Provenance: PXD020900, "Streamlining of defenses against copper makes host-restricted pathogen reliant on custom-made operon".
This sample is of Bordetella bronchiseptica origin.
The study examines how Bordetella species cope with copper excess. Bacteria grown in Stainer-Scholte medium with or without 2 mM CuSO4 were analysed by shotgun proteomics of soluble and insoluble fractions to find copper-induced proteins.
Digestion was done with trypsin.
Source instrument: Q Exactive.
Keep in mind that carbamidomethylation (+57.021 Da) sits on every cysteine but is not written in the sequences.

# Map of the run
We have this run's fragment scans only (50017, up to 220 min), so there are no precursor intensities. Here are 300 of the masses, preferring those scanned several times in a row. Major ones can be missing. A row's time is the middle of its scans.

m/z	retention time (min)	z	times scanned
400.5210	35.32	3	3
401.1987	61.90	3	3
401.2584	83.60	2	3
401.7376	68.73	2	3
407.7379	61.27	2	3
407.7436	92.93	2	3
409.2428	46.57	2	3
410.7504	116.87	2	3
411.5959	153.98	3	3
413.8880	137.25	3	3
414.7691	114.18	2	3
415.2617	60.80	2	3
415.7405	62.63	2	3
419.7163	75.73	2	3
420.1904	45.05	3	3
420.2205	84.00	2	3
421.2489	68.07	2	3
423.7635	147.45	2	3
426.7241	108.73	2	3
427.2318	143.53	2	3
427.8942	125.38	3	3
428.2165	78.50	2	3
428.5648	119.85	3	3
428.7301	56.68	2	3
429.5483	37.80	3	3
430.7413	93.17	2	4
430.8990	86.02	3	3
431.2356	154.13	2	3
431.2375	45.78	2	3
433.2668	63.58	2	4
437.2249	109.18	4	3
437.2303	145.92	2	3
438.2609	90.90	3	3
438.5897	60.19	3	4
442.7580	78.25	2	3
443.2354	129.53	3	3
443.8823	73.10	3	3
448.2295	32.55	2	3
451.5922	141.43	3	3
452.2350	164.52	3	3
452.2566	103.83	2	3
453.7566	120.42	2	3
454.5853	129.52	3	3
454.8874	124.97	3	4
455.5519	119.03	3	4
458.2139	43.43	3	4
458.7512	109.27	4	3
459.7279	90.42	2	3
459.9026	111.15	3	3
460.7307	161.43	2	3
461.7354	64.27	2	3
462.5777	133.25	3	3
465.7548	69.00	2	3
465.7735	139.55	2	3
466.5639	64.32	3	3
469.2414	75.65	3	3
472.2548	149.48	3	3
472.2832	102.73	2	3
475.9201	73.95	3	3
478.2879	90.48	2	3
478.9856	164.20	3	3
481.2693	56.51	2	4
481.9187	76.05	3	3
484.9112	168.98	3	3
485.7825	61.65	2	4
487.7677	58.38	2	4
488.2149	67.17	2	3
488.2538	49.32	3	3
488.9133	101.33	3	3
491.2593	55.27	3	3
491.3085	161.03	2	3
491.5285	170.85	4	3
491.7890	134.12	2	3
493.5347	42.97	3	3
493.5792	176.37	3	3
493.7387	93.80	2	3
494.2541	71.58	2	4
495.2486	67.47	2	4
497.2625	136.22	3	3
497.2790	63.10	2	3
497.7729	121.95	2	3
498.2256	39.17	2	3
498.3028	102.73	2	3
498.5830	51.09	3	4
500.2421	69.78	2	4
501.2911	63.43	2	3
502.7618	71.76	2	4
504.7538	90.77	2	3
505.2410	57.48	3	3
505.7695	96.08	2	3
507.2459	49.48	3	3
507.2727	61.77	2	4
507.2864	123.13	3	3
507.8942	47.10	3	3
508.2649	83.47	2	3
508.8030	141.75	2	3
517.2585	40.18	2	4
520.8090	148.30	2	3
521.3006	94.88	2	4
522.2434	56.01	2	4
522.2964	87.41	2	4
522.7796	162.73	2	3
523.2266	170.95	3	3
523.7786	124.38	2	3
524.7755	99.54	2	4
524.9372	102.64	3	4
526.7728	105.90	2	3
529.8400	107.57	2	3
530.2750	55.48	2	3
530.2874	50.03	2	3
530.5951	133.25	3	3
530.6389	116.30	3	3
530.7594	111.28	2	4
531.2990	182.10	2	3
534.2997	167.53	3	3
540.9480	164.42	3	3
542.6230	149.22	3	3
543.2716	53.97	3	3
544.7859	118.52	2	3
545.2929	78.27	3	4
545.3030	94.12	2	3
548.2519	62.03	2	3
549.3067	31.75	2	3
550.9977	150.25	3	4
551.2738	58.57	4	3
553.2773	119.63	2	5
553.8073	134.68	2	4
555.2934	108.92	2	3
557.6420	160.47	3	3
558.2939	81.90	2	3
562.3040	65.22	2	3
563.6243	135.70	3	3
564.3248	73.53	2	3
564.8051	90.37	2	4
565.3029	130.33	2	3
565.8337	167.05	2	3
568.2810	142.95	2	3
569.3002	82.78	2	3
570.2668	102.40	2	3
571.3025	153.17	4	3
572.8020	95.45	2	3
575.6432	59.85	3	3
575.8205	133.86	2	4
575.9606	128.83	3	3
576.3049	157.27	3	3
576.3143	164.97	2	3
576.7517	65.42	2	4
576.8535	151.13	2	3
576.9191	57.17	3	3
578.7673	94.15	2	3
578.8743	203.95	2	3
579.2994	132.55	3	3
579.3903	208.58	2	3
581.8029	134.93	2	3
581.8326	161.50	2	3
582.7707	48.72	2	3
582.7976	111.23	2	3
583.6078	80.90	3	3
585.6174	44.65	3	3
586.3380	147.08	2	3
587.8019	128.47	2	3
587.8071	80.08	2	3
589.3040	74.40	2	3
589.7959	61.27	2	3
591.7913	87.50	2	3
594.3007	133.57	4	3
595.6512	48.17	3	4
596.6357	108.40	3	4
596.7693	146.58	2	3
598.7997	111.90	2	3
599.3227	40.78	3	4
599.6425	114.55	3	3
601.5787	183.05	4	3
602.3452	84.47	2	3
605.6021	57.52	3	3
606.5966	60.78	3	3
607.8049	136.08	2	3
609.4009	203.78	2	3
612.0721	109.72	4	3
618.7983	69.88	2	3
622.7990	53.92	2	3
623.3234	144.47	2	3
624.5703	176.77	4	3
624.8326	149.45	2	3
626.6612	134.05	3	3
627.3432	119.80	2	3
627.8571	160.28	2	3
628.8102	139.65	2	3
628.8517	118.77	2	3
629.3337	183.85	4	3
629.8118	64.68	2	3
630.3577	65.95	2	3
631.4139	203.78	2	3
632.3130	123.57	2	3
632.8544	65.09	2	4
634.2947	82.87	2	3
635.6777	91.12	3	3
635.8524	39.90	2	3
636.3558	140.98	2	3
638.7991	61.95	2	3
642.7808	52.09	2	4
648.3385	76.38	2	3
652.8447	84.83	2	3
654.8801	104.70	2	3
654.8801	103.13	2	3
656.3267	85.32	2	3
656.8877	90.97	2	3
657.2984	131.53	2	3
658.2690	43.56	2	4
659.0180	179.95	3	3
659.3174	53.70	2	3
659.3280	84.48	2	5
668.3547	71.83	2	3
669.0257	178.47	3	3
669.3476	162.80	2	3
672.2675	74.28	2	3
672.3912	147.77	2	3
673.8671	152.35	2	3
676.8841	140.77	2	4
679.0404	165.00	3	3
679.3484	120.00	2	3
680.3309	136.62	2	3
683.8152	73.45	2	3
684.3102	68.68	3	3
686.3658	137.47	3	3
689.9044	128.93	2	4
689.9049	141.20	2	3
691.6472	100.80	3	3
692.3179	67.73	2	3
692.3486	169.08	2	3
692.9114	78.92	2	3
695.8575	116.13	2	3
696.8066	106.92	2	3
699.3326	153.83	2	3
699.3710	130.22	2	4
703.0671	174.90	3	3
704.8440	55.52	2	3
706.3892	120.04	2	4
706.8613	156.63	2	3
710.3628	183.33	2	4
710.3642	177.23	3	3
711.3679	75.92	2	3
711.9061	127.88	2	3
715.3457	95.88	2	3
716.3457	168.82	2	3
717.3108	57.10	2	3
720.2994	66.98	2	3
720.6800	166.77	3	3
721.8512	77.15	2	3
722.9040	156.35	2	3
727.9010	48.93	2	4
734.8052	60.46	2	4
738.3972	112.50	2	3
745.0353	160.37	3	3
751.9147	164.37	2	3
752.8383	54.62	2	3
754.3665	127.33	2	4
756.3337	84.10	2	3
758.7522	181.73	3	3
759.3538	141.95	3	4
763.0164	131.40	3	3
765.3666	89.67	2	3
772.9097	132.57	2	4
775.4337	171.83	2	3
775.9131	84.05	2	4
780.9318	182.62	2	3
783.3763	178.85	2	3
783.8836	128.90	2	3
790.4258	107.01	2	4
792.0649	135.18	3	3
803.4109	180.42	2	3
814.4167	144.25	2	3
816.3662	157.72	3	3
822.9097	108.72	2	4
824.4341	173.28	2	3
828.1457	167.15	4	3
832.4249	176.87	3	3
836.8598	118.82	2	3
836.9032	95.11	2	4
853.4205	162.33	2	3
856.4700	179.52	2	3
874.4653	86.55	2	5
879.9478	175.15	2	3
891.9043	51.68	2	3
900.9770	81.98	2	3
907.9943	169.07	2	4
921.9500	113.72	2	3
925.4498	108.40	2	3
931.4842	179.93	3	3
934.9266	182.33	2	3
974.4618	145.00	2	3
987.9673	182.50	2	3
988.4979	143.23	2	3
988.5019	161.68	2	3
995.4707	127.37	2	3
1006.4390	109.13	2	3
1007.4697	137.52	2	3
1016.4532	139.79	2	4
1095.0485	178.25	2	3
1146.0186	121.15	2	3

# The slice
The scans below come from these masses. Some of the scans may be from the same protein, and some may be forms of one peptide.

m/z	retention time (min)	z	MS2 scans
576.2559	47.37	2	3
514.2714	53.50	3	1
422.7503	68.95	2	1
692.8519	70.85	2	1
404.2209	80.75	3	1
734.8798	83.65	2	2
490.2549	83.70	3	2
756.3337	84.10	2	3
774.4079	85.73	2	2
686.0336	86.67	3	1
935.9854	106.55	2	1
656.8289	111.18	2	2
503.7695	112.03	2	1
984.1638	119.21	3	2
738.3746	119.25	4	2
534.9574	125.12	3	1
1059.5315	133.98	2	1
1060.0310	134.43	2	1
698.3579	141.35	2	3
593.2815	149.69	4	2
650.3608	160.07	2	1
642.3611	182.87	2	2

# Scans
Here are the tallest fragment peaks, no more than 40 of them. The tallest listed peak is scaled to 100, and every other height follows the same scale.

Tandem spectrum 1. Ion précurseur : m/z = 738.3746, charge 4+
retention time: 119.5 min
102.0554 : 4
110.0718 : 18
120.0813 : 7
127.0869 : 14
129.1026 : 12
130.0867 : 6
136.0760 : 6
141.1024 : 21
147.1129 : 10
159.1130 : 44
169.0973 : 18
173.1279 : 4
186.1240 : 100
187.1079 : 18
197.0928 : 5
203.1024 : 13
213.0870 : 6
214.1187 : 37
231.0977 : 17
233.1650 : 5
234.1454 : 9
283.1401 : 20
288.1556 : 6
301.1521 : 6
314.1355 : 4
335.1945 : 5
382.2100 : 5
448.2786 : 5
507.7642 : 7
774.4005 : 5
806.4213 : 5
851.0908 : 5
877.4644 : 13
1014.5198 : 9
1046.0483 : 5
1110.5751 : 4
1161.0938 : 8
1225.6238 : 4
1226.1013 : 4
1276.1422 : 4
Suggested sequence: NVSVTETEAEQARPEPVVHAQTELTSK
Conf.: 99%
From: Translation initiation factor IF-2 (infB, Q7WHG2)
Matched peaks:
y1 147.1129
y2 234.1454
y3 335.1945
y4 448.2786
y7 806.4213
y8 877.4644
y9 1014.5198
y9^2 507.7642
y19^2 1046.0483
y20^2 1110.5751
y21^2 1161.0938
y21^3 774.4005
y22^2 1225.6238
y23^2 1276.1422
y23^3 851.0908
b2 214.1187
b3 301.1521
y1-18 129.1026
y1-17 130.0867
b2-17 197.0928
b3-18 283.1401
b4-18 382.2100
a2 186.1240
int(VS-28) 159.1130
int(VS-18) 169.0973
int(VS) 187.1079
int(TE-28) 203.1024
int(TE-18) 213.0870
int(TE) 231.0977
int(SVT) 288.1556
immonium E 102.0554
immonium H 110.0718

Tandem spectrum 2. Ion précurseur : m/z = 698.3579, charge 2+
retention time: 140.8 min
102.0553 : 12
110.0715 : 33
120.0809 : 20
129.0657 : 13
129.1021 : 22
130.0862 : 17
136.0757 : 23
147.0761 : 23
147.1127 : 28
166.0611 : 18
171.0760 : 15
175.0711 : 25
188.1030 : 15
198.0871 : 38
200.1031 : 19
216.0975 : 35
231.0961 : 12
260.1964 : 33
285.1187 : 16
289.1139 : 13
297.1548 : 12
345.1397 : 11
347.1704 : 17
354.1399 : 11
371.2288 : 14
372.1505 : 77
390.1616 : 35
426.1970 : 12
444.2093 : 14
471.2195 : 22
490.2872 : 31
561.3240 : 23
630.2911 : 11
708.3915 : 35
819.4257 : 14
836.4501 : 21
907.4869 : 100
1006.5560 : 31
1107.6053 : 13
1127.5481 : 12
Suggested sequence: SSNTVAQFATELK
Conf.: 99%
From: Translation initiation factor IF-2 (infB, Q7WHG2)
Matched peaks:
y1 147.1127
y2 260.1964
y4 490.2872
y5 561.3240
y6 708.3915
y7 836.4501
y8 907.4869
y9 1006.5560
y10 1107.6053
b2 175.0711
b3 289.1139
b4 390.1616
y1-18 129.1021
y1-17 130.0862
y3-18 371.2288
y7-17 819.4257
b4-18 372.1505
b5-18 471.2195
a2 147.0761
int(NT-28) 188.1030
int(NT-18) 198.0871
int(AQ) 200.1031
int(NT) 216.0975
int(TE) 231.0961
int(AQF) 347.1704
immonium E 102.0553
immonium F 120.0809

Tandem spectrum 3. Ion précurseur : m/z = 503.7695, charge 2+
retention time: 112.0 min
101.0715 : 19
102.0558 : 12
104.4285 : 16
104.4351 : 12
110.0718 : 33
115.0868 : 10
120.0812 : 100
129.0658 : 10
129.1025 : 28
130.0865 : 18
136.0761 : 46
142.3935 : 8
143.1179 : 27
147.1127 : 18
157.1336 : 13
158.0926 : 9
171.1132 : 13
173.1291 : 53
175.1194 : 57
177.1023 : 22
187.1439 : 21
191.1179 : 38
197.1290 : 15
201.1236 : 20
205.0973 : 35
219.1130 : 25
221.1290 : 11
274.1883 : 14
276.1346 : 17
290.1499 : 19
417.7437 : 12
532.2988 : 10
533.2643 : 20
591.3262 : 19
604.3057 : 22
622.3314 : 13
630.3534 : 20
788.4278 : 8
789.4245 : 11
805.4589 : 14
Suggested sequence: AFALAVSGDR
Conf.: 99%
From: DnaA regulatory inactivator Hda (hda, A0ABR4RAI5)
Matched peaks:
y1 175.1194
y5 533.2643
y6 604.3057
y8 788.4278
b2 219.1130
b3 290.1499
y1-17 158.0926
a2 191.1179
immonium F 120.0812

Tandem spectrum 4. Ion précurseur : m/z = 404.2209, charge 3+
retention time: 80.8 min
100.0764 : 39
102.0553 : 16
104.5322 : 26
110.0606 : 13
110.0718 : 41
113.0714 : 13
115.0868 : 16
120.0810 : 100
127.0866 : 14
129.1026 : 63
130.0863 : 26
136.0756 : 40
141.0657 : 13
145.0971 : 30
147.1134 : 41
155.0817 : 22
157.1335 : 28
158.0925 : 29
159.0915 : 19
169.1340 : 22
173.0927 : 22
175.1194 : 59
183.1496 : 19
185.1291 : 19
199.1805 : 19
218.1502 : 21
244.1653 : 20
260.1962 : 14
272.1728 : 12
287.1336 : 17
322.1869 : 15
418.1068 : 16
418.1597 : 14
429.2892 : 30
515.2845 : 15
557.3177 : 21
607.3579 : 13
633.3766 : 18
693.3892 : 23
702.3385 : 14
Suggested sequence: not identified

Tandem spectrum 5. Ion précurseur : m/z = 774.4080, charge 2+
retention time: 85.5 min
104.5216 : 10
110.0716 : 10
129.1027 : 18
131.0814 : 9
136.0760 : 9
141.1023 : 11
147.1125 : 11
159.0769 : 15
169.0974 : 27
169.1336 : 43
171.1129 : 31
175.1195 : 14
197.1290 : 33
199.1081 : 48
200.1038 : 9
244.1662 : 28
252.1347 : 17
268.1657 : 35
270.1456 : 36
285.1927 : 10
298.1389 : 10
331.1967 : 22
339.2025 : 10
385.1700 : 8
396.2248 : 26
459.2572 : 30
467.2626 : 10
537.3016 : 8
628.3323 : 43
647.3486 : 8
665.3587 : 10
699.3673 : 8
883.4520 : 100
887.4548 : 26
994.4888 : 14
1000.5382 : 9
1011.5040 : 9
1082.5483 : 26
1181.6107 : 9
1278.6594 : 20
Suggested sequence: TPAPVAQPSAPAESPK
Conf.: 99%
From: Translation initiation factor IF-2 (infB, Q7WHG2)
Matched peaks:
y1 147.1125
y2 244.1662
y3 331.1967
y6 628.3323
y7 699.3673
y9 883.4520
y10 1011.5040
y11 1082.5483
y12 1181.6107
y13 1278.6594
b2 199.1081
b3 270.1456
b6 537.3016
b7 665.3587
y1-18 129.1027
y10-17 994.4888
b3-18 252.1347
b7-18 647.3486
a2 171.1129
int(SA-28) 131.0814
int(PA-28) 141.1023
int(SA) 159.0769
int(PA) 169.0974
int(PV-28) 169.1336
int(PV) 197.1290
int(AQ) 200.1038
int(APV) 268.1657
int(PAE) 298.1389
int(APVA) 339.2025
int(PAES) 385.1700
int(PVAQ) 396.2248

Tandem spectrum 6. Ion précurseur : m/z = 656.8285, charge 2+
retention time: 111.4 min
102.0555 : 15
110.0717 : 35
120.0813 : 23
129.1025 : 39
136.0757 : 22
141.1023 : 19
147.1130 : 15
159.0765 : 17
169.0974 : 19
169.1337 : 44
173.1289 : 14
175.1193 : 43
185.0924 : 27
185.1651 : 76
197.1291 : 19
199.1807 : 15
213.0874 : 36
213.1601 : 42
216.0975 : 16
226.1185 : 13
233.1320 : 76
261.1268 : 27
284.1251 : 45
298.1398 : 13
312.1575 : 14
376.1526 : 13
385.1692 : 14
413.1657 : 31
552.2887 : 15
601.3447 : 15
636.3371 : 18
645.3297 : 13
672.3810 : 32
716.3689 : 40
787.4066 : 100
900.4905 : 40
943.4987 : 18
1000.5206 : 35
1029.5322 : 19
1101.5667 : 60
Suggested sequence: DPAELAAEQAAAR
Conf.: 99%
From: Translation initiation factor IF-2 (infB, Q7WHG2)
Matched peaks:
y1 175.1193
y6 645.3297
y7 716.3689
y8 787.4066
y9 900.4905
y10 1029.5322
b2 213.0874
b3 284.1251
b4 413.1657
a2 185.0924
a4 385.1692
int(PAE) 298.1398
immonium E 102.0555

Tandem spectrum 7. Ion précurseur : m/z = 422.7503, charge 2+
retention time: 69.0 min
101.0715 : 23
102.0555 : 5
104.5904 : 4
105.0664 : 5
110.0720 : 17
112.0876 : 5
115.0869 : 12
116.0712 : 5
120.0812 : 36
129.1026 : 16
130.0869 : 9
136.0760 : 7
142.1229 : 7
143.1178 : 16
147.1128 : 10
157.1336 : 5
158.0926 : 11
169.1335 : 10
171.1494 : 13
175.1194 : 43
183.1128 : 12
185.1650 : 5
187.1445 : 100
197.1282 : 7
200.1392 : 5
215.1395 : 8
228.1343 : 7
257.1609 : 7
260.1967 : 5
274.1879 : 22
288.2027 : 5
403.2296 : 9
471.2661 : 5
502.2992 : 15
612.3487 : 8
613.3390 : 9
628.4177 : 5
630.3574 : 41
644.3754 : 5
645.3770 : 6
Suggested sequence: TIQVEVR
Conf.: 90%
From: Translation initiation factor IF-2 (infB, Q7WHG2)
Matched peaks:
y1 175.1194
y2 274.1879
y3 403.2296
y4 502.2992
y5 630.3574
b2 215.1395
y1-17 158.0926
y2-17 257.1609
y5-18 612.3487
b2-18 197.1282
a2 187.1445
int(QV-28) 200.1392
int(QV) 228.1343
immonium Q 101.0715
immonium E 102.0555
immonium R-17 112.0876

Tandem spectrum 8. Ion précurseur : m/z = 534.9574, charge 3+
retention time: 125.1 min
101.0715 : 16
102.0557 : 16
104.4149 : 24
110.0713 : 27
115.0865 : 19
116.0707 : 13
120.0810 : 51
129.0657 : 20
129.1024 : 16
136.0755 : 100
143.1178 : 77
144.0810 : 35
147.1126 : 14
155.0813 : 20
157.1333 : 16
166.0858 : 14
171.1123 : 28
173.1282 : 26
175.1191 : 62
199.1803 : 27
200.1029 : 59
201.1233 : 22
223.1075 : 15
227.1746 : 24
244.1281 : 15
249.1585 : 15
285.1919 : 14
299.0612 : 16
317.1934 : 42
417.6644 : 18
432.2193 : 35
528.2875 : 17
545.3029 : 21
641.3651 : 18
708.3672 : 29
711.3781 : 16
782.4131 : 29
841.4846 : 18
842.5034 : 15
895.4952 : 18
Suggested sequence: GLSARPEAIYIDAAR
Conf.: 99%
From: DnaA regulatory inactivator Hda (hda, A0ABR4RAI5)
Matched peaks:
y1 175.1191
y3 317.1934
y4 432.2193
y5 545.3029
y6 708.3672
b2 171.1123
b7 711.3781
b8 782.4131
b9 895.4952
a2 143.1178
int(LS-28) 173.1282
int(LS) 201.1233
immonium E 102.0557
immonium Y 136.0755

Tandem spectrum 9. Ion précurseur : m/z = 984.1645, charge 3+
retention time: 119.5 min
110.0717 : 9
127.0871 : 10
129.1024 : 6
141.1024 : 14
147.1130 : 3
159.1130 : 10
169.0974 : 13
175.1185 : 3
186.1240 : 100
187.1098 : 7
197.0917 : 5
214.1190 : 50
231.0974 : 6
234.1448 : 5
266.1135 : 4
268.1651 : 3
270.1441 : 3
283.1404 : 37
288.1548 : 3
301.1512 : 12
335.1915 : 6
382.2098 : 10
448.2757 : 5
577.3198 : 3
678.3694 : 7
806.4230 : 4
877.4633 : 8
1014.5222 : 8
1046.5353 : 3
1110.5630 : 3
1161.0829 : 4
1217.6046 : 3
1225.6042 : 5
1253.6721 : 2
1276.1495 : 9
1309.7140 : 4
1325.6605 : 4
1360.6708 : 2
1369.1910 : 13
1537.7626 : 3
The same neutral mass as scan 1, at another charge and at about the same time. The peaks in common include that scan's y4, y7, y8, y9, y20^2, y21^2, y22^2 and y23^2.
Suggested sequence: NVSVTETEAEQARPEPVVHAQTELTSK
Conf.: 99%
From: Translation initiation factor IF-2 (infB, Q7WHG2)
Matched peaks:
y1 147.1130
y2 234.1448
y3 335.1915
y4 448.2757
y5 577.3198
y6 678.3694
y7 806.4230
y8 877.4633
y9 1014.5222
y12 1309.7140
y20^2 1110.5630
y21^2 1161.0829
y22^2 1225.6042
y23^2 1276.1495
y24^2 1325.6605
y25^2 1369.1910
b2 214.1190
b3 301.1512
y1-18 129.1024
y25-17^2 1360.6708
b2-17 197.0917
b3-18 283.1404
b4-18 382.2098
a2 186.1240
int(VS-28) 159.1130
int(VS-18) 169.0974
int(VS) 187.1098
int(TE) 231.0974
int(SVT-18) 270.1441
int(SVT) 288.1548
immonium H 110.0717

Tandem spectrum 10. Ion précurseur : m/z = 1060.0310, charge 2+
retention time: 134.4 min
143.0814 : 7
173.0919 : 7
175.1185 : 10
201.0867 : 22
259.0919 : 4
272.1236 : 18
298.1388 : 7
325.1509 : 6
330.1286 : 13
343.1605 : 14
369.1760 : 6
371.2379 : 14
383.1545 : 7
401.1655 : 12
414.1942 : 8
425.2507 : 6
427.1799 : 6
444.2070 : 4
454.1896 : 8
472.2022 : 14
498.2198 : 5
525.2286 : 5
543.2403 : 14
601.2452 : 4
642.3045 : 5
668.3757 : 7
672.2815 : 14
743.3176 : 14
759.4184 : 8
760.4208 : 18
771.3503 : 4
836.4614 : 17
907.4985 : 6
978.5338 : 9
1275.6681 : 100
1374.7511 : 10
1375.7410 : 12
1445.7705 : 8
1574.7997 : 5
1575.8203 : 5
Suggested sequence: AEEAAAEAVPAEAAPAPAEPVR at M+2
Conf.: 99%
From: Translation initiation factor IF-2 (infB, Q7WHG2)
Matched peaks:
y1 175.1185
y3 371.2379
y6 668.3757
y8 836.4614
y9 907.4985
y10 978.5338
y13 1275.6681
y15 1445.7705
y16 1574.7997
b2 201.0867
b3 330.1286
b4 401.1655
b5 472.2022
b6 543.2403
b7 672.2815
b8 743.3176
b4-18 383.1545
b5-18 454.1896
b6-18 525.2286
a2 173.0919
a5 444.2070
int(AA) 143.0814
int(EE) 259.0919
int(EAA) 272.1236
int(PAE) 298.1388
int(EAAA) 343.1605
int(PAEA) 369.1760

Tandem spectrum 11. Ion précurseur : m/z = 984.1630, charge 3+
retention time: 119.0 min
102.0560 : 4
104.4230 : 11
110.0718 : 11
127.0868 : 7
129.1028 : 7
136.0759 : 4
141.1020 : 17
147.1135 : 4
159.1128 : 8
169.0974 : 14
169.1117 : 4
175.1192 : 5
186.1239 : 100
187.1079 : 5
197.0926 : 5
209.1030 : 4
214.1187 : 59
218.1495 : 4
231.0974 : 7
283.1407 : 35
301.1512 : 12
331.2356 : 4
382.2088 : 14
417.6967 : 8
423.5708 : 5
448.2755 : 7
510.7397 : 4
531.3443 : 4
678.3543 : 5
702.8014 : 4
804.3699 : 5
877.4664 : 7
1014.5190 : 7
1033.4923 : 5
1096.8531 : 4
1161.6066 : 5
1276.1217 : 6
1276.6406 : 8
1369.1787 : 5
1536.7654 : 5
The same neutral mass as scan 1, at another charge. Shared peaks include scan 1's b2, b3, y1, y4, y8, y9 and y23^2.
Suggested sequence: NVSVTETEAEQARPEPVVHAQTELTSK
Conf.: 90%
From: Translation initiation factor IF-2 (infB, Q7WHG2)
Matched peaks:
y1 147.1135
y4 448.2755
y6 678.3543
y8 877.4664
y9 1014.5190
y23^2 1276.1217
y25^2 1369.1787
b2 214.1187
b3 301.1512
y1-18 129.1028
b2-17 197.0926
b3-18 283.1407
b4-18 382.2088
a2 186.1239
int(VS-28) 159.1128
int(VS-18) 169.0974
int(VS) 187.1079
int(HA) 209.1030
int(TE) 231.0974
immonium E 102.0560
immonium H 110.0718

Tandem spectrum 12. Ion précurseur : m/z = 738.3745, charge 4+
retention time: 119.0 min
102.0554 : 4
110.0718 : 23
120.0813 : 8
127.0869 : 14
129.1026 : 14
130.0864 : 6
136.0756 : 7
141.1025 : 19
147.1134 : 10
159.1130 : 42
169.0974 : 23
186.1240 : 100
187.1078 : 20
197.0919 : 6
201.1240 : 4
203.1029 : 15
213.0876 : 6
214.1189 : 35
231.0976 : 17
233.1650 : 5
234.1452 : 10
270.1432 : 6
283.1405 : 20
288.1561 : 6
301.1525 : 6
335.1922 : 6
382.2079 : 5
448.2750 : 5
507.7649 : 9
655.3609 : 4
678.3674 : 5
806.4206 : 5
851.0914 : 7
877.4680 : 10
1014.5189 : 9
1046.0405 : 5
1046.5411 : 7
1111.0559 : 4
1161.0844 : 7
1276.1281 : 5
The same precursor as scan 1. Shared peaks include that scan's y7, y8, y9, y9^2, y19^2, y21^2, y23^2 and y23^3.
Suggested sequence: NVSVTETEAEQARPEPVVHAQTELTSK
Conf.: 99%
From: Translation initiation factor IF-2 (infB, Q7WHG2)
Matched peaks:
y1 147.1134
y2 234.1452
y3 335.1922
y4 448.2750
y6 678.3674
y7 806.4206
y8 877.4680
y9 1014.5189
y9^2 507.7649
y12^2 655.3609
y19^2 1046.0405
y21^2 1161.0844
y23^2 1276.1281
y23^3 851.0914
b2 214.1189
b3 301.1525
y1-18 129.1026
y1-17 130.0864
b2-17 197.0919
b3-18 283.1405
b4-18 382.2079
a2 186.1240
int(VS-28) 159.1130
int(VS-18) 169.0974
int(VS) 187.1078
int(VT) 201.1240
int(TE-28) 203.1029
int(TE-18) 213.0876
int(TE) 231.0976
int(SVT-18) 270.1432
int(SVT) 288.1561
immonium E 102.0554
immonium H 110.0718
y19^2+i 1046.5411

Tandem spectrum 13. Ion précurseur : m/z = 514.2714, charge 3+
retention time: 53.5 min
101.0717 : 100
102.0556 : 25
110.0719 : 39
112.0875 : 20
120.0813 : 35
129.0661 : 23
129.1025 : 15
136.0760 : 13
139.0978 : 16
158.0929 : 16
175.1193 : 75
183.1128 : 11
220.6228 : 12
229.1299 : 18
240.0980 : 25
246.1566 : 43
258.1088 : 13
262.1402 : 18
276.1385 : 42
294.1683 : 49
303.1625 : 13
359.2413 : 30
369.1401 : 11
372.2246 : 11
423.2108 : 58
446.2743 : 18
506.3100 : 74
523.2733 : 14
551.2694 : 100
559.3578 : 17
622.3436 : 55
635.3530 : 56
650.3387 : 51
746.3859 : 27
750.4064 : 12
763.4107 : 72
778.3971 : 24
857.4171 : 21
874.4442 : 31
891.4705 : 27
Suggested sequence: RHEQVQQEFIAR
Conf.: 99%
From: Translation initiation factor IF-2 (infB, Q7WHG2)
Matched peaks:
y1 175.1193
y2 246.1566
y3 359.2413
y4 506.3100
y5 635.3530
y6 763.4107
y7 891.4705
b2 294.1683
b3 423.2108
b4 551.2694
b4^2 276.1385
b5 650.3387
b6 778.3971
y1-17 158.0929
y2-17 229.1299
y6-17 746.3859
y7-17 874.4442
a4 523.2733
a5 622.3436
a6 750.4064
int(EQ-18) 240.0980
int(EQ) 258.1088
immonium Q 101.0717
immonium E 102.0556
immonium H 110.0719
immonium R-17 112.0875
immonium F 120.0813

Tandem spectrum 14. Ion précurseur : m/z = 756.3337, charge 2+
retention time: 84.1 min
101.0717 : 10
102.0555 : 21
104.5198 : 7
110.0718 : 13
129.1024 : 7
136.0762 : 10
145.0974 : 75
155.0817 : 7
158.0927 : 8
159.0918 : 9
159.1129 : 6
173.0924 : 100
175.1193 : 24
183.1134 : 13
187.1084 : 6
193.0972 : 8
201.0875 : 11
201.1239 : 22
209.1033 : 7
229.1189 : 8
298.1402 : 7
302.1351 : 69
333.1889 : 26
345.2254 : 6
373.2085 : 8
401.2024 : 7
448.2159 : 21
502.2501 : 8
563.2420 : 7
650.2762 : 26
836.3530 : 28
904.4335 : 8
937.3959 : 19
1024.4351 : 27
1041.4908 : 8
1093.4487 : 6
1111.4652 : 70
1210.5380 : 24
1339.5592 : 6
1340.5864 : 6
Suggested sequence: TAEVSSTWSDDSAR
Conf.: 99%
From: Translation initiation factor IF-2 (infB, Q7WHG2)
Matched peaks:
y1 175.1193
y3 333.1889
y4 448.2159
y5 563.2420
y6 650.2762
y7 836.3530
y8 937.3959
y9 1024.4351
y10 1111.4652
y11 1210.5380
b2 173.0924
b3 302.1351
b4 401.2024
y1-17 158.0927
y10-18 1093.4487
b2-18 155.0817
a2 145.0974
a4 373.2085
int(VS-28) 159.1129
int(VS) 187.1084
int(AE) 201.0875
int(EV-28) 201.1239
int(EV) 229.1189
immonium E 102.0555
immonium W 159.0918

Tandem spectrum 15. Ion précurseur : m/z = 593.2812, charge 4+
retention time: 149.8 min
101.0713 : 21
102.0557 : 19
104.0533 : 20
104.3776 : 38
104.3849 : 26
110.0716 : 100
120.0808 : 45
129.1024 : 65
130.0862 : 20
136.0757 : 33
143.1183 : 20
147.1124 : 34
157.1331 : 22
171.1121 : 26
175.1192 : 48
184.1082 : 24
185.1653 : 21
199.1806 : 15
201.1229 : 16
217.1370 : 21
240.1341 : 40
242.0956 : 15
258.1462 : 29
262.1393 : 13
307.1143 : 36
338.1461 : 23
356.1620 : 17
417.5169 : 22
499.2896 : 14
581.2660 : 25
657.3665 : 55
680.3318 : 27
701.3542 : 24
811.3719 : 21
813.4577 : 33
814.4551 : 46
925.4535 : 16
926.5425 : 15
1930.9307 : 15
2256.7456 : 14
Suggested sequence: none found

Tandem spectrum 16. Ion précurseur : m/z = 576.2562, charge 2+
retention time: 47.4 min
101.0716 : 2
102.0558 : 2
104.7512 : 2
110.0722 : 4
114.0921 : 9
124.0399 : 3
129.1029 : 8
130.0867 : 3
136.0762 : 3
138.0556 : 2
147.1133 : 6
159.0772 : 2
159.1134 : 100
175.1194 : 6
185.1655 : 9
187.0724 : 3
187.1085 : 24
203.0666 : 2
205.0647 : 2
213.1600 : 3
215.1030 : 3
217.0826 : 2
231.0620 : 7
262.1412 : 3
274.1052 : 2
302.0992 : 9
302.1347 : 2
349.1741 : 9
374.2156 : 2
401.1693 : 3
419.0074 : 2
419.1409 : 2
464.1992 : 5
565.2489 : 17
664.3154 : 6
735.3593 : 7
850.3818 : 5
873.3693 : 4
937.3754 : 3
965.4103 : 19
Suggested sequence: SVDDAVTDSDK
Conf.: 99%
From: Translation initiation factor IF-2 (infB, Q7WHG2)
Matched peaks:
y1 147.1133
y2 262.1412
y3 349.1741
y4 464.1992
y5 565.2489
y6 664.3154
y7 735.3593
y8 850.3818
y9 965.4103
b2 187.1085
b3 302.1347
y1-18 129.1029
y1-17 130.0867
a2 159.1134
int(DA-28) 159.0772
int(DA) 187.0724
int(DS) 203.0666
int(VD) 215.1030
int(TD) 217.0826
int(DD) 231.0620
int(DDA) 302.0992
int(VDDA) 401.1693
int(TDSD) 419.1409

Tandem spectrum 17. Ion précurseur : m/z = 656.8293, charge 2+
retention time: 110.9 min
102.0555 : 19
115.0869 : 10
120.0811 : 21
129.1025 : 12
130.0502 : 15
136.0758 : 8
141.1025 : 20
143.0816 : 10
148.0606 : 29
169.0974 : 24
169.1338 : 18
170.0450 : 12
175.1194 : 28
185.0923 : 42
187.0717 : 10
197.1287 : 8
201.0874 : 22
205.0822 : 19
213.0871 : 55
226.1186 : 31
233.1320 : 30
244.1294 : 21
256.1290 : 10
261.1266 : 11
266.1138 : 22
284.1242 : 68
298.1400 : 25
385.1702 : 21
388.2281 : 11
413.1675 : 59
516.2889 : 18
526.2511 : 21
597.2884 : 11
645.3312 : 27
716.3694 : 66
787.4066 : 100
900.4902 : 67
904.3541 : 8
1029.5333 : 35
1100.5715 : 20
The same precursor as scan 6. The peaks in common include scan 6's b3, b4, y1, y6, y7, y8, y9 and y10.
Suggested sequence: DPAELAAEQAAAR
Conf.: 99%
From: Translation initiation factor IF-2 (infB, Q7WHG2)
Matched peaks:
y1 175.1194
y4 388.2281
y5 516.2889
y6 645.3312
y7 716.3694
y8 787.4066
y9 900.4902
y10 1029.5333
y11 1100.5715
b2 213.0871
b3 284.1242
b4 413.1675
b5 526.2511
b6 597.2884
b3-18 266.1138
a2 185.0923
a3 256.1290
a4 385.1702
int(AA-28) 115.0869
int(PA-28) 141.1025
int(AA) 143.0816
int(PA) 169.0974
int(AE) 201.0874
int(PAE) 298.1400
immonium E 102.0555

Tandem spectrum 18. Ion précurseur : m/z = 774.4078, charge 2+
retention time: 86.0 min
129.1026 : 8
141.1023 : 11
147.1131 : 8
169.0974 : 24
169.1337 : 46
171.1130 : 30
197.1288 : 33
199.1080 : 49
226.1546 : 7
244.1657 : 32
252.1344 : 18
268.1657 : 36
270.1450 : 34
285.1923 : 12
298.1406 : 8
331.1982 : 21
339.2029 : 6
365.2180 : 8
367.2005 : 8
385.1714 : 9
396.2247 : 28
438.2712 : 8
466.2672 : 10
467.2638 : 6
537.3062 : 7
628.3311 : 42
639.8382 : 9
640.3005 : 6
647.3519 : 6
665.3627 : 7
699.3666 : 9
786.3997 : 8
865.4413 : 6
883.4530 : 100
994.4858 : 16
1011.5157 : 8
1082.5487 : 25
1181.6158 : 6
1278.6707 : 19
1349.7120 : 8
The same precursor as scan 5. Shared peaks include that scan's y3, y6, y7, y9, y10, y11, y12 and y13.
Suggested sequence: TPAPVAQPSAPAESPK
Conf.: 99%
From: Translation initiation factor IF-2 (infB, Q7WHG2)
Matched peaks:
y1 147.1131
y2 244.1657
y3 331.1982
y6 628.3311
y7 699.3666
y8 786.3997
y9 883.4530
y10 1011.5157
y11 1082.5487
y12 1181.6158
y13 1278.6707
y13^2 639.8382
y14 1349.7120
b2 199.1080
b3 270.1450
b4 367.2005
b5 466.2672
b6 537.3062
b7 665.3627
y1-18 129.1026
y2-18 226.1546
y9-18 865.4413
y10-17 994.4858
b3-18 252.1344
b7-18 647.3519
a2 171.1130
a4 339.2029
a5 438.2712
int(PA-28) 141.1023
int(PA) 169.0974
int(PV-28) 169.1337
int(PV) 197.1288
int(APV) 268.1657
int(PAE) 298.1406
int(PAPV) 365.2180
int(PAES) 385.1714
int(PVAQ) 396.2247

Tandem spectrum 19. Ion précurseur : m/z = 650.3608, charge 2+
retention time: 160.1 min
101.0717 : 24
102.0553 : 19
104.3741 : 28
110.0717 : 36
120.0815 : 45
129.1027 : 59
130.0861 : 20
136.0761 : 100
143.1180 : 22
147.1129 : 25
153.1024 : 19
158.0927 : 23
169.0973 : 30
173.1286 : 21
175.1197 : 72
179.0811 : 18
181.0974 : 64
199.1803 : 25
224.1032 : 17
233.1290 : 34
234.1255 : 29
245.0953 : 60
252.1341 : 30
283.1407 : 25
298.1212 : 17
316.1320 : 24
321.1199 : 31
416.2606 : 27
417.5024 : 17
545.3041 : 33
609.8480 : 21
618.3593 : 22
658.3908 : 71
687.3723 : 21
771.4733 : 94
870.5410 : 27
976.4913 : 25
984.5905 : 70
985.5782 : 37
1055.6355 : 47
Suggested sequence: M(+15.99)PANVLLEQLR
Conf.: 99%
From: Translation initiation factor IF-2 (infB, Q7WHG2)
Matched peaks:
y1 175.1197
y3 416.2606
y4 545.3041
y5 658.3908
y6 771.4733
y7 870.5410
y8 984.5905
y9 1055.6355
b2 245.0953
b3 316.1320
y1-17 158.0927
b2-64 181.0974
b3-64 252.1341
b3-18 298.1212
parent-64^2 618.3593
int(PAN) 283.1407
immonium Q 101.0717
immonium E 102.0553

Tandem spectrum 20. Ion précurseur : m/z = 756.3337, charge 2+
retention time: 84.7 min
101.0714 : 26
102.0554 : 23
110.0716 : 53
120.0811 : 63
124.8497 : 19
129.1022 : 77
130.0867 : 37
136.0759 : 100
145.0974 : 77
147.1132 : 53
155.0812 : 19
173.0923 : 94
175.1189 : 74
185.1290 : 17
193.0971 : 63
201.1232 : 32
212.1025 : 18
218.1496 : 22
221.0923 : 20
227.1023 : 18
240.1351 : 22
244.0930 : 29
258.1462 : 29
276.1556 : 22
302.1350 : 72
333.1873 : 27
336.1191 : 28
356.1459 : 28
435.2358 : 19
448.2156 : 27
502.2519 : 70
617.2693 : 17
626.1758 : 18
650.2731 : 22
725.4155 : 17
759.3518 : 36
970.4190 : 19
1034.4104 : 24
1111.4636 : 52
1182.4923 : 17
The same precursor as scan 14. Shared peaks include scan 14's b2, b3, y1, y3, y4, y6 and y10.
Suggested sequence: TAEVSSTWSDDSAR
Conf.: 99%
From: Translation initiation factor IF-2 (infB, Q7WHG2)
Matched peaks:
y1 175.1189
y3 333.1873
y4 448.2156
y6 650.2731
y10 1111.4636
b2 173.0923
b3 302.1350
b2-18 155.0812
a2 145.0974
immonium E 102.0554

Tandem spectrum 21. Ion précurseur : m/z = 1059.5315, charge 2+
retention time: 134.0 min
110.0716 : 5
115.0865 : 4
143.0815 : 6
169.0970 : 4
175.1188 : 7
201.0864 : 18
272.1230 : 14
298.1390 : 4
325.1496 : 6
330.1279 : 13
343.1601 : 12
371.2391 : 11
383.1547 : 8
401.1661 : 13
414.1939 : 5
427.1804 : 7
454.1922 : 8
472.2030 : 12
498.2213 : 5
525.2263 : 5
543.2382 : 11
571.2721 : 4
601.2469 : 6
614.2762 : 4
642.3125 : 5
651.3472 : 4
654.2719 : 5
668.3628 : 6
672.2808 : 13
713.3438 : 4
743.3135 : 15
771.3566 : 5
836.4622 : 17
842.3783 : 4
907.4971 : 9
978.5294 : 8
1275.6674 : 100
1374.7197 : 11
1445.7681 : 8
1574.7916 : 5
Suggested sequence: AEEAAAEAVPAEAAPAPAEPVR at M+1
Conf.: 99%
From: Translation initiation factor IF-2 (infB, Q7WHG2)
Matched peaks:
y1 175.1188
y3 371.2391
y6 668.3628
y8 836.4622
y9 907.4971
y10 978.5294
y13 1275.6674
y14 1374.7197
y15 1445.7681
y16 1574.7916
b2 201.0864
b3 330.1279
b4 401.1661
b5 472.2030
b6 543.2382
b7 672.2808
b8 743.3135
b9 842.3783
y6-17 651.3472
b4-18 383.1547
b5-18 454.1922
b6-18 525.2263
b7-18 654.2719
int(AA-28) 115.0865
int(AA) 143.0815
int(PA) 169.0970
int(EAA) 272.1230
int(PAE) 298.1390
int(EAAA) 343.1601

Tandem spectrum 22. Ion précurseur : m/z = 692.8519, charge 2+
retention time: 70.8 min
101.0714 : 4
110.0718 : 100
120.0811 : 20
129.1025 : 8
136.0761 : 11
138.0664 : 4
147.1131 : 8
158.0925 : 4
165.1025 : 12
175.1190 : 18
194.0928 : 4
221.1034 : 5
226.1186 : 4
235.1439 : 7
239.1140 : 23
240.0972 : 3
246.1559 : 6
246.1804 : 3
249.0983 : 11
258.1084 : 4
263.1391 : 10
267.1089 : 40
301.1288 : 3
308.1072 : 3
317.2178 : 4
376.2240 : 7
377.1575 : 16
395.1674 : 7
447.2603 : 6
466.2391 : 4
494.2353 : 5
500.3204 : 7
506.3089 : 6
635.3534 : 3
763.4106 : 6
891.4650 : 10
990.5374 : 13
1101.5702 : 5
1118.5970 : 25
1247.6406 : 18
Against scan 13, this peptide measures about 156.10 Da lighter. Shared peaks include that scan's y1, y2, y4, y5, y6 and y7. Shifted by that mass: that scan's b3 to 267.1089 (b2 here), b4 to 395.1674 (b3 here), b5 to 494.2353 (b4 here).
Suggested sequence: HEQVQQEFIAR
Conf.: 99%
From: Translation initiation factor IF-2 (infB, Q7WHG2)
Matched peaks:
y1 175.1190
y2 246.1559
y4 506.3089
y5 635.3534
y6 763.4106
y7 891.4650
y8 990.5374
y9 1118.5970
y10 1247.6406
b2 267.1089
b3 395.1674
b4 494.2353
y1-17 158.0925
y9-17 1101.5702
b2-18 249.0983
b3-18 377.1575
a2 239.1140
a4 466.2391
int(EQ-18) 240.0972
int(EQ) 258.1084
immonium Q 101.0714
immonium H 110.0718
immonium F 120.0811

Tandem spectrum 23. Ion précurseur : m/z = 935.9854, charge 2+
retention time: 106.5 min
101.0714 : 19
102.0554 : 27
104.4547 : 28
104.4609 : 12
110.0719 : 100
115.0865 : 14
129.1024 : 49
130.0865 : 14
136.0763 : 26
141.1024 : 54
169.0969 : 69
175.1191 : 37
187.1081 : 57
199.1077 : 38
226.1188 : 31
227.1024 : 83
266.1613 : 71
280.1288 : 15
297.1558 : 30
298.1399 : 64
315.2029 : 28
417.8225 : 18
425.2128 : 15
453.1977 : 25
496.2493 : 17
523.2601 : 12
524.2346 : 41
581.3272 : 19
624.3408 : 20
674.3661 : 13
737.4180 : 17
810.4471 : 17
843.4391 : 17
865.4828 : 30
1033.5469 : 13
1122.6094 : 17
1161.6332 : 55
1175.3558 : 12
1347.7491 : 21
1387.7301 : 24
Suggested sequence: APEPEPQAGALSGTLHKPA
Conf.: 90%
From: Translation initiation factor IF-2 (infB, Q7WHG2)
Matched peaks:
y2 187.1081
y3 315.2029
y8 810.4471
y14 1347.7491
y14^2 674.3661
b2 169.0969
b3 298.1399
b5 524.2346
b3-18 280.1288
a2 141.1024
int(PE-28) 199.1077
int(PQ) 226.1188
int(PE) 227.1024
int(HK) 266.1613
int(PQA) 297.1558
int(PQAGA) 425.2128
int(PEPE) 453.1977
immonium Q 101.0714
immonium E 102.0554
immonium H 110.0719

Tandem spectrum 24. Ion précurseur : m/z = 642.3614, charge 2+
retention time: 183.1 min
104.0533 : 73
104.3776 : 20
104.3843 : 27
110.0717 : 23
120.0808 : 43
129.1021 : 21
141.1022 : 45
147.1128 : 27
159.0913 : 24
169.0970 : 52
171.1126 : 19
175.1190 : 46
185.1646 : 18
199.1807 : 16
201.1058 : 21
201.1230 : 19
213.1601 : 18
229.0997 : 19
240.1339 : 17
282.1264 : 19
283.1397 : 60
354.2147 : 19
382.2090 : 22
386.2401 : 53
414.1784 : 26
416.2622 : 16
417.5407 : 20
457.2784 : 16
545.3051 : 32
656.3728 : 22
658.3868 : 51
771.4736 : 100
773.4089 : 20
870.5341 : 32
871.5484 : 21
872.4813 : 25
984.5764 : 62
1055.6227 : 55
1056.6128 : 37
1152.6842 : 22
Relative to scan 19, the neutral mass is about 16.00 Da lighter. Recurring here: that scan's y1, y3, y4, y5, y6, y7, y8 and y9. Moved by the same mass: scan 19's b2 to 229.0997.
Suggested sequence: MPANVLLEQLR
Conf.: 99%
From: Translation initiation factor IF-2 (infB, Q7WHG2)
Matched peaks:
y1 175.1190
y3 416.2622
y4 545.3051
y5 658.3868
y6 771.4736
y6^2 386.2401
y7 870.5341
y8 984.5764
y9 1055.6227
y10 1152.6842
b2 229.0997
b4 414.1784
b3-18 282.1264
a2 201.1058
int(PA-28) 141.1022
int(PA) 169.0970
int(VL-28) 185.1646
int(VL) 213.1601
int(PAN) 283.1397
int(PANV) 382.2090
immonium M 104.0533

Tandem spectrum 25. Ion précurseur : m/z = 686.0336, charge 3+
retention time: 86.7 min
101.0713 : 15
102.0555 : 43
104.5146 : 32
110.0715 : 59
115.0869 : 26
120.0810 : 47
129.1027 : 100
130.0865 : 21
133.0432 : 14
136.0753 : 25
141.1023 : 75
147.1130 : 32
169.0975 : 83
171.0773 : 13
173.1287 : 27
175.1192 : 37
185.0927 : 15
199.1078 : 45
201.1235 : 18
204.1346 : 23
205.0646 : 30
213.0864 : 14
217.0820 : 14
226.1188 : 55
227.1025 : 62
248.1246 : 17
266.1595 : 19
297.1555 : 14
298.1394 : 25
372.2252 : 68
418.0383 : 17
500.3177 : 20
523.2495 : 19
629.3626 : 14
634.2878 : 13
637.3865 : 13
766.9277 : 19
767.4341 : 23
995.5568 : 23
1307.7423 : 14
Compared with scan 23, the neutral mass is about 185.12 Da heavier. Shared peaks include scan 23's b2 and b3. Shifted by that mass, divided by the ion's charge: scan 23's y2 to 372.2252 (y4 here), y3 to 500.3177 (y5 here), y8 to 995.5568 (y10 here), y14^2 to 766.9277 (y16^2 here).
Suggested sequence: APEPEPQAGALSGTLHKPAGK
Conf.: 99%
From: Translation initiation factor IF-2 (infB, Q7WHG2)
Matched peaks:
y1 147.1130
y2 204.1346
y4 372.2252
y5 500.3177
y6 637.3865
y10 995.5568
y14 1307.7423
y16^2 766.9277
b2 169.0975
b3 298.1394
y1-18 129.1027
y1-17 130.0865
a2 141.1023
int(PAG) 226.1188
int(PQA) 297.1555
int(PEPQA) 523.2495
immonium Q 101.0713
immonium E 102.0555
immonium H 110.0715
y16^2+i 767.4341

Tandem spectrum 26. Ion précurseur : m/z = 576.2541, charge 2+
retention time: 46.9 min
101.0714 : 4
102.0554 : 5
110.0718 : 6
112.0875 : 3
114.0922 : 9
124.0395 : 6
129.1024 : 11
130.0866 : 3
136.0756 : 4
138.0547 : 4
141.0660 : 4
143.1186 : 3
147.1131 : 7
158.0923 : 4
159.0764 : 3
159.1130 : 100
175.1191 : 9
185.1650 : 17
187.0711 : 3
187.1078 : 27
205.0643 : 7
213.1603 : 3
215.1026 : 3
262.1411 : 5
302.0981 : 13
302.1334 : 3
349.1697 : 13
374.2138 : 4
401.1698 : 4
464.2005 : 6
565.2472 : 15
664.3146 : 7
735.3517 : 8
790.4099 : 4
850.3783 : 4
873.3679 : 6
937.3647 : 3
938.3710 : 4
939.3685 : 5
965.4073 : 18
Same precursor as scan 16. Recurring here: that scan's y2, y3, y4, y5, y6, y7, y8 and y9.
Suggested sequence: SVDDAVTDSDK
Conf.: 99%
From: Translation initiation factor IF-2 (infB, Q7WHG2)
Matched peaks:
y1 147.1131
y2 262.1411
y3 349.1697
y4 464.2005
y5 565.2472
y6 664.3146
y7 735.3517
y8 850.3783
y9 965.4073
b2 187.1078
b3 302.1334
y1-18 129.1024
y1-17 130.0866
a2 159.1130
int(DA-28) 159.0764
int(DA) 187.0711
int(VD) 215.1026
int(DDA) 302.0981
int(VDDA) 401.1698

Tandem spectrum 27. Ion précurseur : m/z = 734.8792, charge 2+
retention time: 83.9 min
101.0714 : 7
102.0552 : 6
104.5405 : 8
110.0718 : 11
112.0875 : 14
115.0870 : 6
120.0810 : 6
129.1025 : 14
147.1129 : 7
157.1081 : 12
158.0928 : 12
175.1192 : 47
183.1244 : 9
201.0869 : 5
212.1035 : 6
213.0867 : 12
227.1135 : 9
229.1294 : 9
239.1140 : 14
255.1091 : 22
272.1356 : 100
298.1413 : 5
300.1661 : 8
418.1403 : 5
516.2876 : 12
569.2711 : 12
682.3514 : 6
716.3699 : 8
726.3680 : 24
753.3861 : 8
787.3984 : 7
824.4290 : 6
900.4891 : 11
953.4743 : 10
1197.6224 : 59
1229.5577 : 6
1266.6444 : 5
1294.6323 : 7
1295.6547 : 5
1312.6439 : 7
Compared with scan 17, this peptide measures about 156.10 Da heavier. Shared peaks include scan 17's y1, y5, y7, y8 and y9. Moved by the same mass: scan 17's b4 to 569.2711 (b5 here), b5 to 682.3514 (b6 here), b6 to 753.3861 (b7 here).
Suggested sequence: RDPAELAAEQAAAR
Conf.: 99%
From: Translation initiation factor IF-2 (infB, Q7WHG2)
Matched peaks:
y1 175.1192
y5 516.2876
y7 716.3699
y8 787.3984
y9 900.4891
y12 1197.6224
y13 1312.6439
b2 272.1356
b5 569.2711
b6 682.3514
b7 753.3861
b8 824.4290
b9 953.4743
b13 1294.6323
y1-18 157.1081
y1-17 158.0928
y2-17 229.1294
y3-17 300.1661
b2-17 255.1091
a13 1266.6444
parent-17^2 726.3680
int(AE) 201.0869
int(DP) 213.0867
int(PAE) 298.1413
immonium Q 101.0714
immonium E 102.0552
immonium R-17 112.0875

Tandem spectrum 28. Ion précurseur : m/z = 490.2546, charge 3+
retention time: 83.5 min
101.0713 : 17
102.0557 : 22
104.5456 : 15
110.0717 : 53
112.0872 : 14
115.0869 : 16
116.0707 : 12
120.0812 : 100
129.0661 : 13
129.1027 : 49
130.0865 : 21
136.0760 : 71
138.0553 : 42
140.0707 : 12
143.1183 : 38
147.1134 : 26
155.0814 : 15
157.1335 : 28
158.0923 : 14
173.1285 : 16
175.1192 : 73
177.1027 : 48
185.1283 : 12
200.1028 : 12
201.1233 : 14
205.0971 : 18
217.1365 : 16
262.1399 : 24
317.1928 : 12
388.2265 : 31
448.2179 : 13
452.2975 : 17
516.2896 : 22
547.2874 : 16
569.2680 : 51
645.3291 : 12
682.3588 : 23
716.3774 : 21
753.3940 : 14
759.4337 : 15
The same neutral mass as scan 27, at another charge and at about the same time. The peaks in common include scan 27's b5, b6, b7, y1, y5 and y7.
Suggested sequence: RDPAELAAEQAAAR
Conf.: 99%
From: Translation initiation factor IF-2 (infB, Q7WHG2)
Matched peaks:
y1 175.1192
y3 317.1928
y4 388.2265
y5 516.2896
y6 645.3291
y7 716.3774
b5 569.2680
b6 682.3588
b7 753.3940
y1-17 158.0923
immonium Q 101.0713
immonium E 102.0557
immonium R-17 112.0872

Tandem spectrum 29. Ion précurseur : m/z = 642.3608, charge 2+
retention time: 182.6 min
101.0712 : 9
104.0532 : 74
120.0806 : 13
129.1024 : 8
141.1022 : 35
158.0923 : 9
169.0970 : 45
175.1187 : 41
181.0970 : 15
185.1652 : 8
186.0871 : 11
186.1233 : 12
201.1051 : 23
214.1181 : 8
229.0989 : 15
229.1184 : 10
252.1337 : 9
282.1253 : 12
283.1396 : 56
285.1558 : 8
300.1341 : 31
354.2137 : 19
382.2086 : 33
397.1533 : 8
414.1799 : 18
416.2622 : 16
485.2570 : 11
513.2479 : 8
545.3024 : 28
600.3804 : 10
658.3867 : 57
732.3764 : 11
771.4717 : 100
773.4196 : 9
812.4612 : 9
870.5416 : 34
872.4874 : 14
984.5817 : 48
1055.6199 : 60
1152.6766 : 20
Same precursor as scan 24. The peaks in common include scan 24's y3, y4, y5, y6, y7, y8, y9 and y10.
Suggested sequence: MPANVLLEQLR
Conf.: 99%
From: Translation initiation factor IF-2 (infB, Q7WHG2)
Matched peaks:
y1 175.1187
y3 416.2622
y4 545.3024
y5 658.3867
y6 771.4717
y7 870.5416
y8 984.5817
y9 1055.6199
y10 1152.6766
b2 229.0989
b3 300.1341
b4 414.1799
b5 513.2479
y1-17 158.0923
b3-18 282.1253
b4-17 397.1533
a2 201.1051
a5 485.2570
int(PA-28) 141.1022
int(PA) 169.0970
int(AN) 186.0871
int(NV-28) 186.1233
int(NV) 214.1181
int(PAN) 283.1396
int(ANV) 285.1558
int(PANV) 382.2086
immonium Q 101.0712
immonium M 104.0532

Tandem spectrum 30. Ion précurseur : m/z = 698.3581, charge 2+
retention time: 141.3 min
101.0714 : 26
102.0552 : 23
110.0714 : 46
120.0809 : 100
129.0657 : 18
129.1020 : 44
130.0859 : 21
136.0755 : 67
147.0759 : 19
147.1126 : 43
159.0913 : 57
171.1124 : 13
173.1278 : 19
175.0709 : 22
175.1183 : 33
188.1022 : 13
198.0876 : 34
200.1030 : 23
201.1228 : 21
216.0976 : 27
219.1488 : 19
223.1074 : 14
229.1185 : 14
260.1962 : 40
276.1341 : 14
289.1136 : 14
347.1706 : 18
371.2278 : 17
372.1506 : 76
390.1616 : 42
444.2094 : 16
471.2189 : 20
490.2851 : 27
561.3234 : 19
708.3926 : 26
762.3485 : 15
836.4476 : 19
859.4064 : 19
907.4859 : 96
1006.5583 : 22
The same precursor as scan 2. Shared peaks include that scan's y1, y2, y4, y5, y6, y7, y8 and y9.
Suggested sequence: SSNTVAQFATELK
Conf.: 99%
From: Translation initiation factor IF-2 (infB, Q7WHG2)
Matched peaks:
y1 147.1126
y2 260.1962
y4 490.2851
y5 561.3234
y6 708.3926
y7 836.4476
y8 907.4859
y9 1006.5583
b2 175.0709
b3 289.1136
b4 390.1616
y1-18 129.1020
y1-17 130.0859
y3-18 371.2278
b4-18 372.1506
b5-18 471.2189
a2 147.0759
int(VA) 171.1124
int(TV-28) 173.1278
int(NT-28) 188.1022
int(NT-18) 198.0876
int(AQ) 200.1030
int(TV) 201.1228
int(NT) 216.0976
int(QF) 276.1341
int(AQF) 347.1706
immonium Q 101.0714
immonium E 102.0552
immonium F 120.0809

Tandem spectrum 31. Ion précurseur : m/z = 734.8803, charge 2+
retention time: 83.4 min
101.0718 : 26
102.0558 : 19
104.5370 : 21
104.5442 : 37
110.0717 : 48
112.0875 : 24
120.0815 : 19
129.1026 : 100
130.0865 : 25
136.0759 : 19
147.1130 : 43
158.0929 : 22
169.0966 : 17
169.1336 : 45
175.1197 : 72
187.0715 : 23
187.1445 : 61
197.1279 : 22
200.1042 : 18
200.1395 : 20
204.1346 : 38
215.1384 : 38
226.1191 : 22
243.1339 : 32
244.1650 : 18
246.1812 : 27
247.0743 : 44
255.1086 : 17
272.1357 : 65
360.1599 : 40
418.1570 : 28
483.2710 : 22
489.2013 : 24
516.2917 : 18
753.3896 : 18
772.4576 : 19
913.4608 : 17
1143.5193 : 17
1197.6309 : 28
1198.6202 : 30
Same precursor as scan 27. Shared peaks include that scan's b2, b7, y1, y5 and y12.
Suggested sequence: RDPAELAAEQAAAR
Conf.: 90%
From: Translation initiation factor IF-2 (infB, Q7WHG2)
Matched peaks:
y1 175.1197
y5 516.2917
y12 1197.6309
b2 272.1357
b7 753.3896
y1-17 158.0929
b2-17 255.1086
immonium Q 101.0718
immonium E 102.0558
immonium R-17 112.0875

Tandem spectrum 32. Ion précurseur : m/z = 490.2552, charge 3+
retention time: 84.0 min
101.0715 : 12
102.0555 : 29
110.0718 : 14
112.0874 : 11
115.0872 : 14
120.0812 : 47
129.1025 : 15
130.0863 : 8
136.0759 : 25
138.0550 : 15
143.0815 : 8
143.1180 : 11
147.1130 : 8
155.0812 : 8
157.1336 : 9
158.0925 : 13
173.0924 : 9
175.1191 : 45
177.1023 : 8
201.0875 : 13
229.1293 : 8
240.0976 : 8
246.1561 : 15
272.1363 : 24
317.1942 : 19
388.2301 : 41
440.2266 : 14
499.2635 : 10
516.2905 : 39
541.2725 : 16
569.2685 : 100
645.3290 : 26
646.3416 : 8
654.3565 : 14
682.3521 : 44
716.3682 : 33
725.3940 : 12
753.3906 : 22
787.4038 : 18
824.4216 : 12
Same neutral mass as scan 27, in a different charge state and at about the same time. The peaks in common include scan 27's b5, b6, b7, b8, y1, y5, y7 and y8.
Suggested sequence: RDPAELAAEQAAAR
Conf.: 99%
From: Translation initiation factor IF-2 (infB, Q7WHG2)
Matched peaks:
y1 175.1191
y2 246.1561
y3 317.1942
y4 388.2301
y5 516.2905
y6 645.3290
y7 716.3682
y8 787.4038
b2 272.1363
b4 440.2266
b5 569.2685
b6 682.3521
b7 753.3906
b8 824.4216
b10^2 541.2725
y1-17 158.0925
y2-17 229.1293
y5-17 499.2635
a6 654.3565
a7 725.3940
int(AA-28) 115.0872
int(AA) 143.0815
int(AE-28) 173.0924
int(AE) 201.0875
immonium Q 101.0715
immonium E 102.0555
immonium R-17 112.0874

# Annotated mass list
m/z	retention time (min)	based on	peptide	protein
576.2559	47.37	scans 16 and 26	SVDDAVTDSDK	infB
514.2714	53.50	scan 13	RHEQVQQEFIAR	infB
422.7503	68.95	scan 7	TIQVEVR	infB
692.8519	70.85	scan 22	HEQVQQEFIAR	infB
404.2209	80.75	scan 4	no label	-
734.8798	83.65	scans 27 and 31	RDPAELAAEQAAAR	infB
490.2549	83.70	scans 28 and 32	RDPAELAAEQAAAR	infB
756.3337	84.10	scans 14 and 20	TAEVSSTWSDDSAR	infB
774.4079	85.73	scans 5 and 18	TPAPVAQPSAPAESPK	infB
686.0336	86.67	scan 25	APEPEPQAGALSGTLHKPAGK	infB
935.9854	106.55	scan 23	APEPEPQAGALSGTLHKPA	infB
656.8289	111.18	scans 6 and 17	DPAELAAEQAAAR	infB
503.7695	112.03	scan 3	AFALAVSGDR	hda
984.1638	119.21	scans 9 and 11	NVSVTETEAEQARPEPVVHAQTELTSK	infB
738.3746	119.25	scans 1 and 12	NVSVTETEAEQARPEPVVHAQTELTSK	infB
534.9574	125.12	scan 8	GLSARPEAIYIDAAR	hda
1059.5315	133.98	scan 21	AEEAAAEAVPAEAAPAPAEPVR at M+1	infB
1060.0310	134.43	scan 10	AEEAAAEAVPAEAAPAPAEPVR at M+2	infB
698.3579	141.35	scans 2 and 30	SSNTVAQFATELK	infB
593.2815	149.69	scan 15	no label	-
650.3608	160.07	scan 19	M(+15.99)PANVLLEQLR	infB
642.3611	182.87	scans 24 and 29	MPANVLLEQLR	infB

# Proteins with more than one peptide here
- Scans 1, 2, 5, 6, 7, 9, 10, 11, 12, 13, 14, 16, 17, 18, 19, 20, 21, 22, 23, 24, 25, 26, 27, 28, 29, 30, 31 and 32: 14 peptides of Translation initiation factor IF-2 (infB, Q7WHG2). These scans cover residues 2-25, 33-43, 83-89, 97-132, 210-252, 311-331, 355-368 and 405-416 of its 997 residues.
- Scans 3 and 8: 2 peptides of DnaA regulatory inactivator Hda (hda, A0ABR4RAI5). These scans cover residues 57-71 and 124-133 of its 233 residues.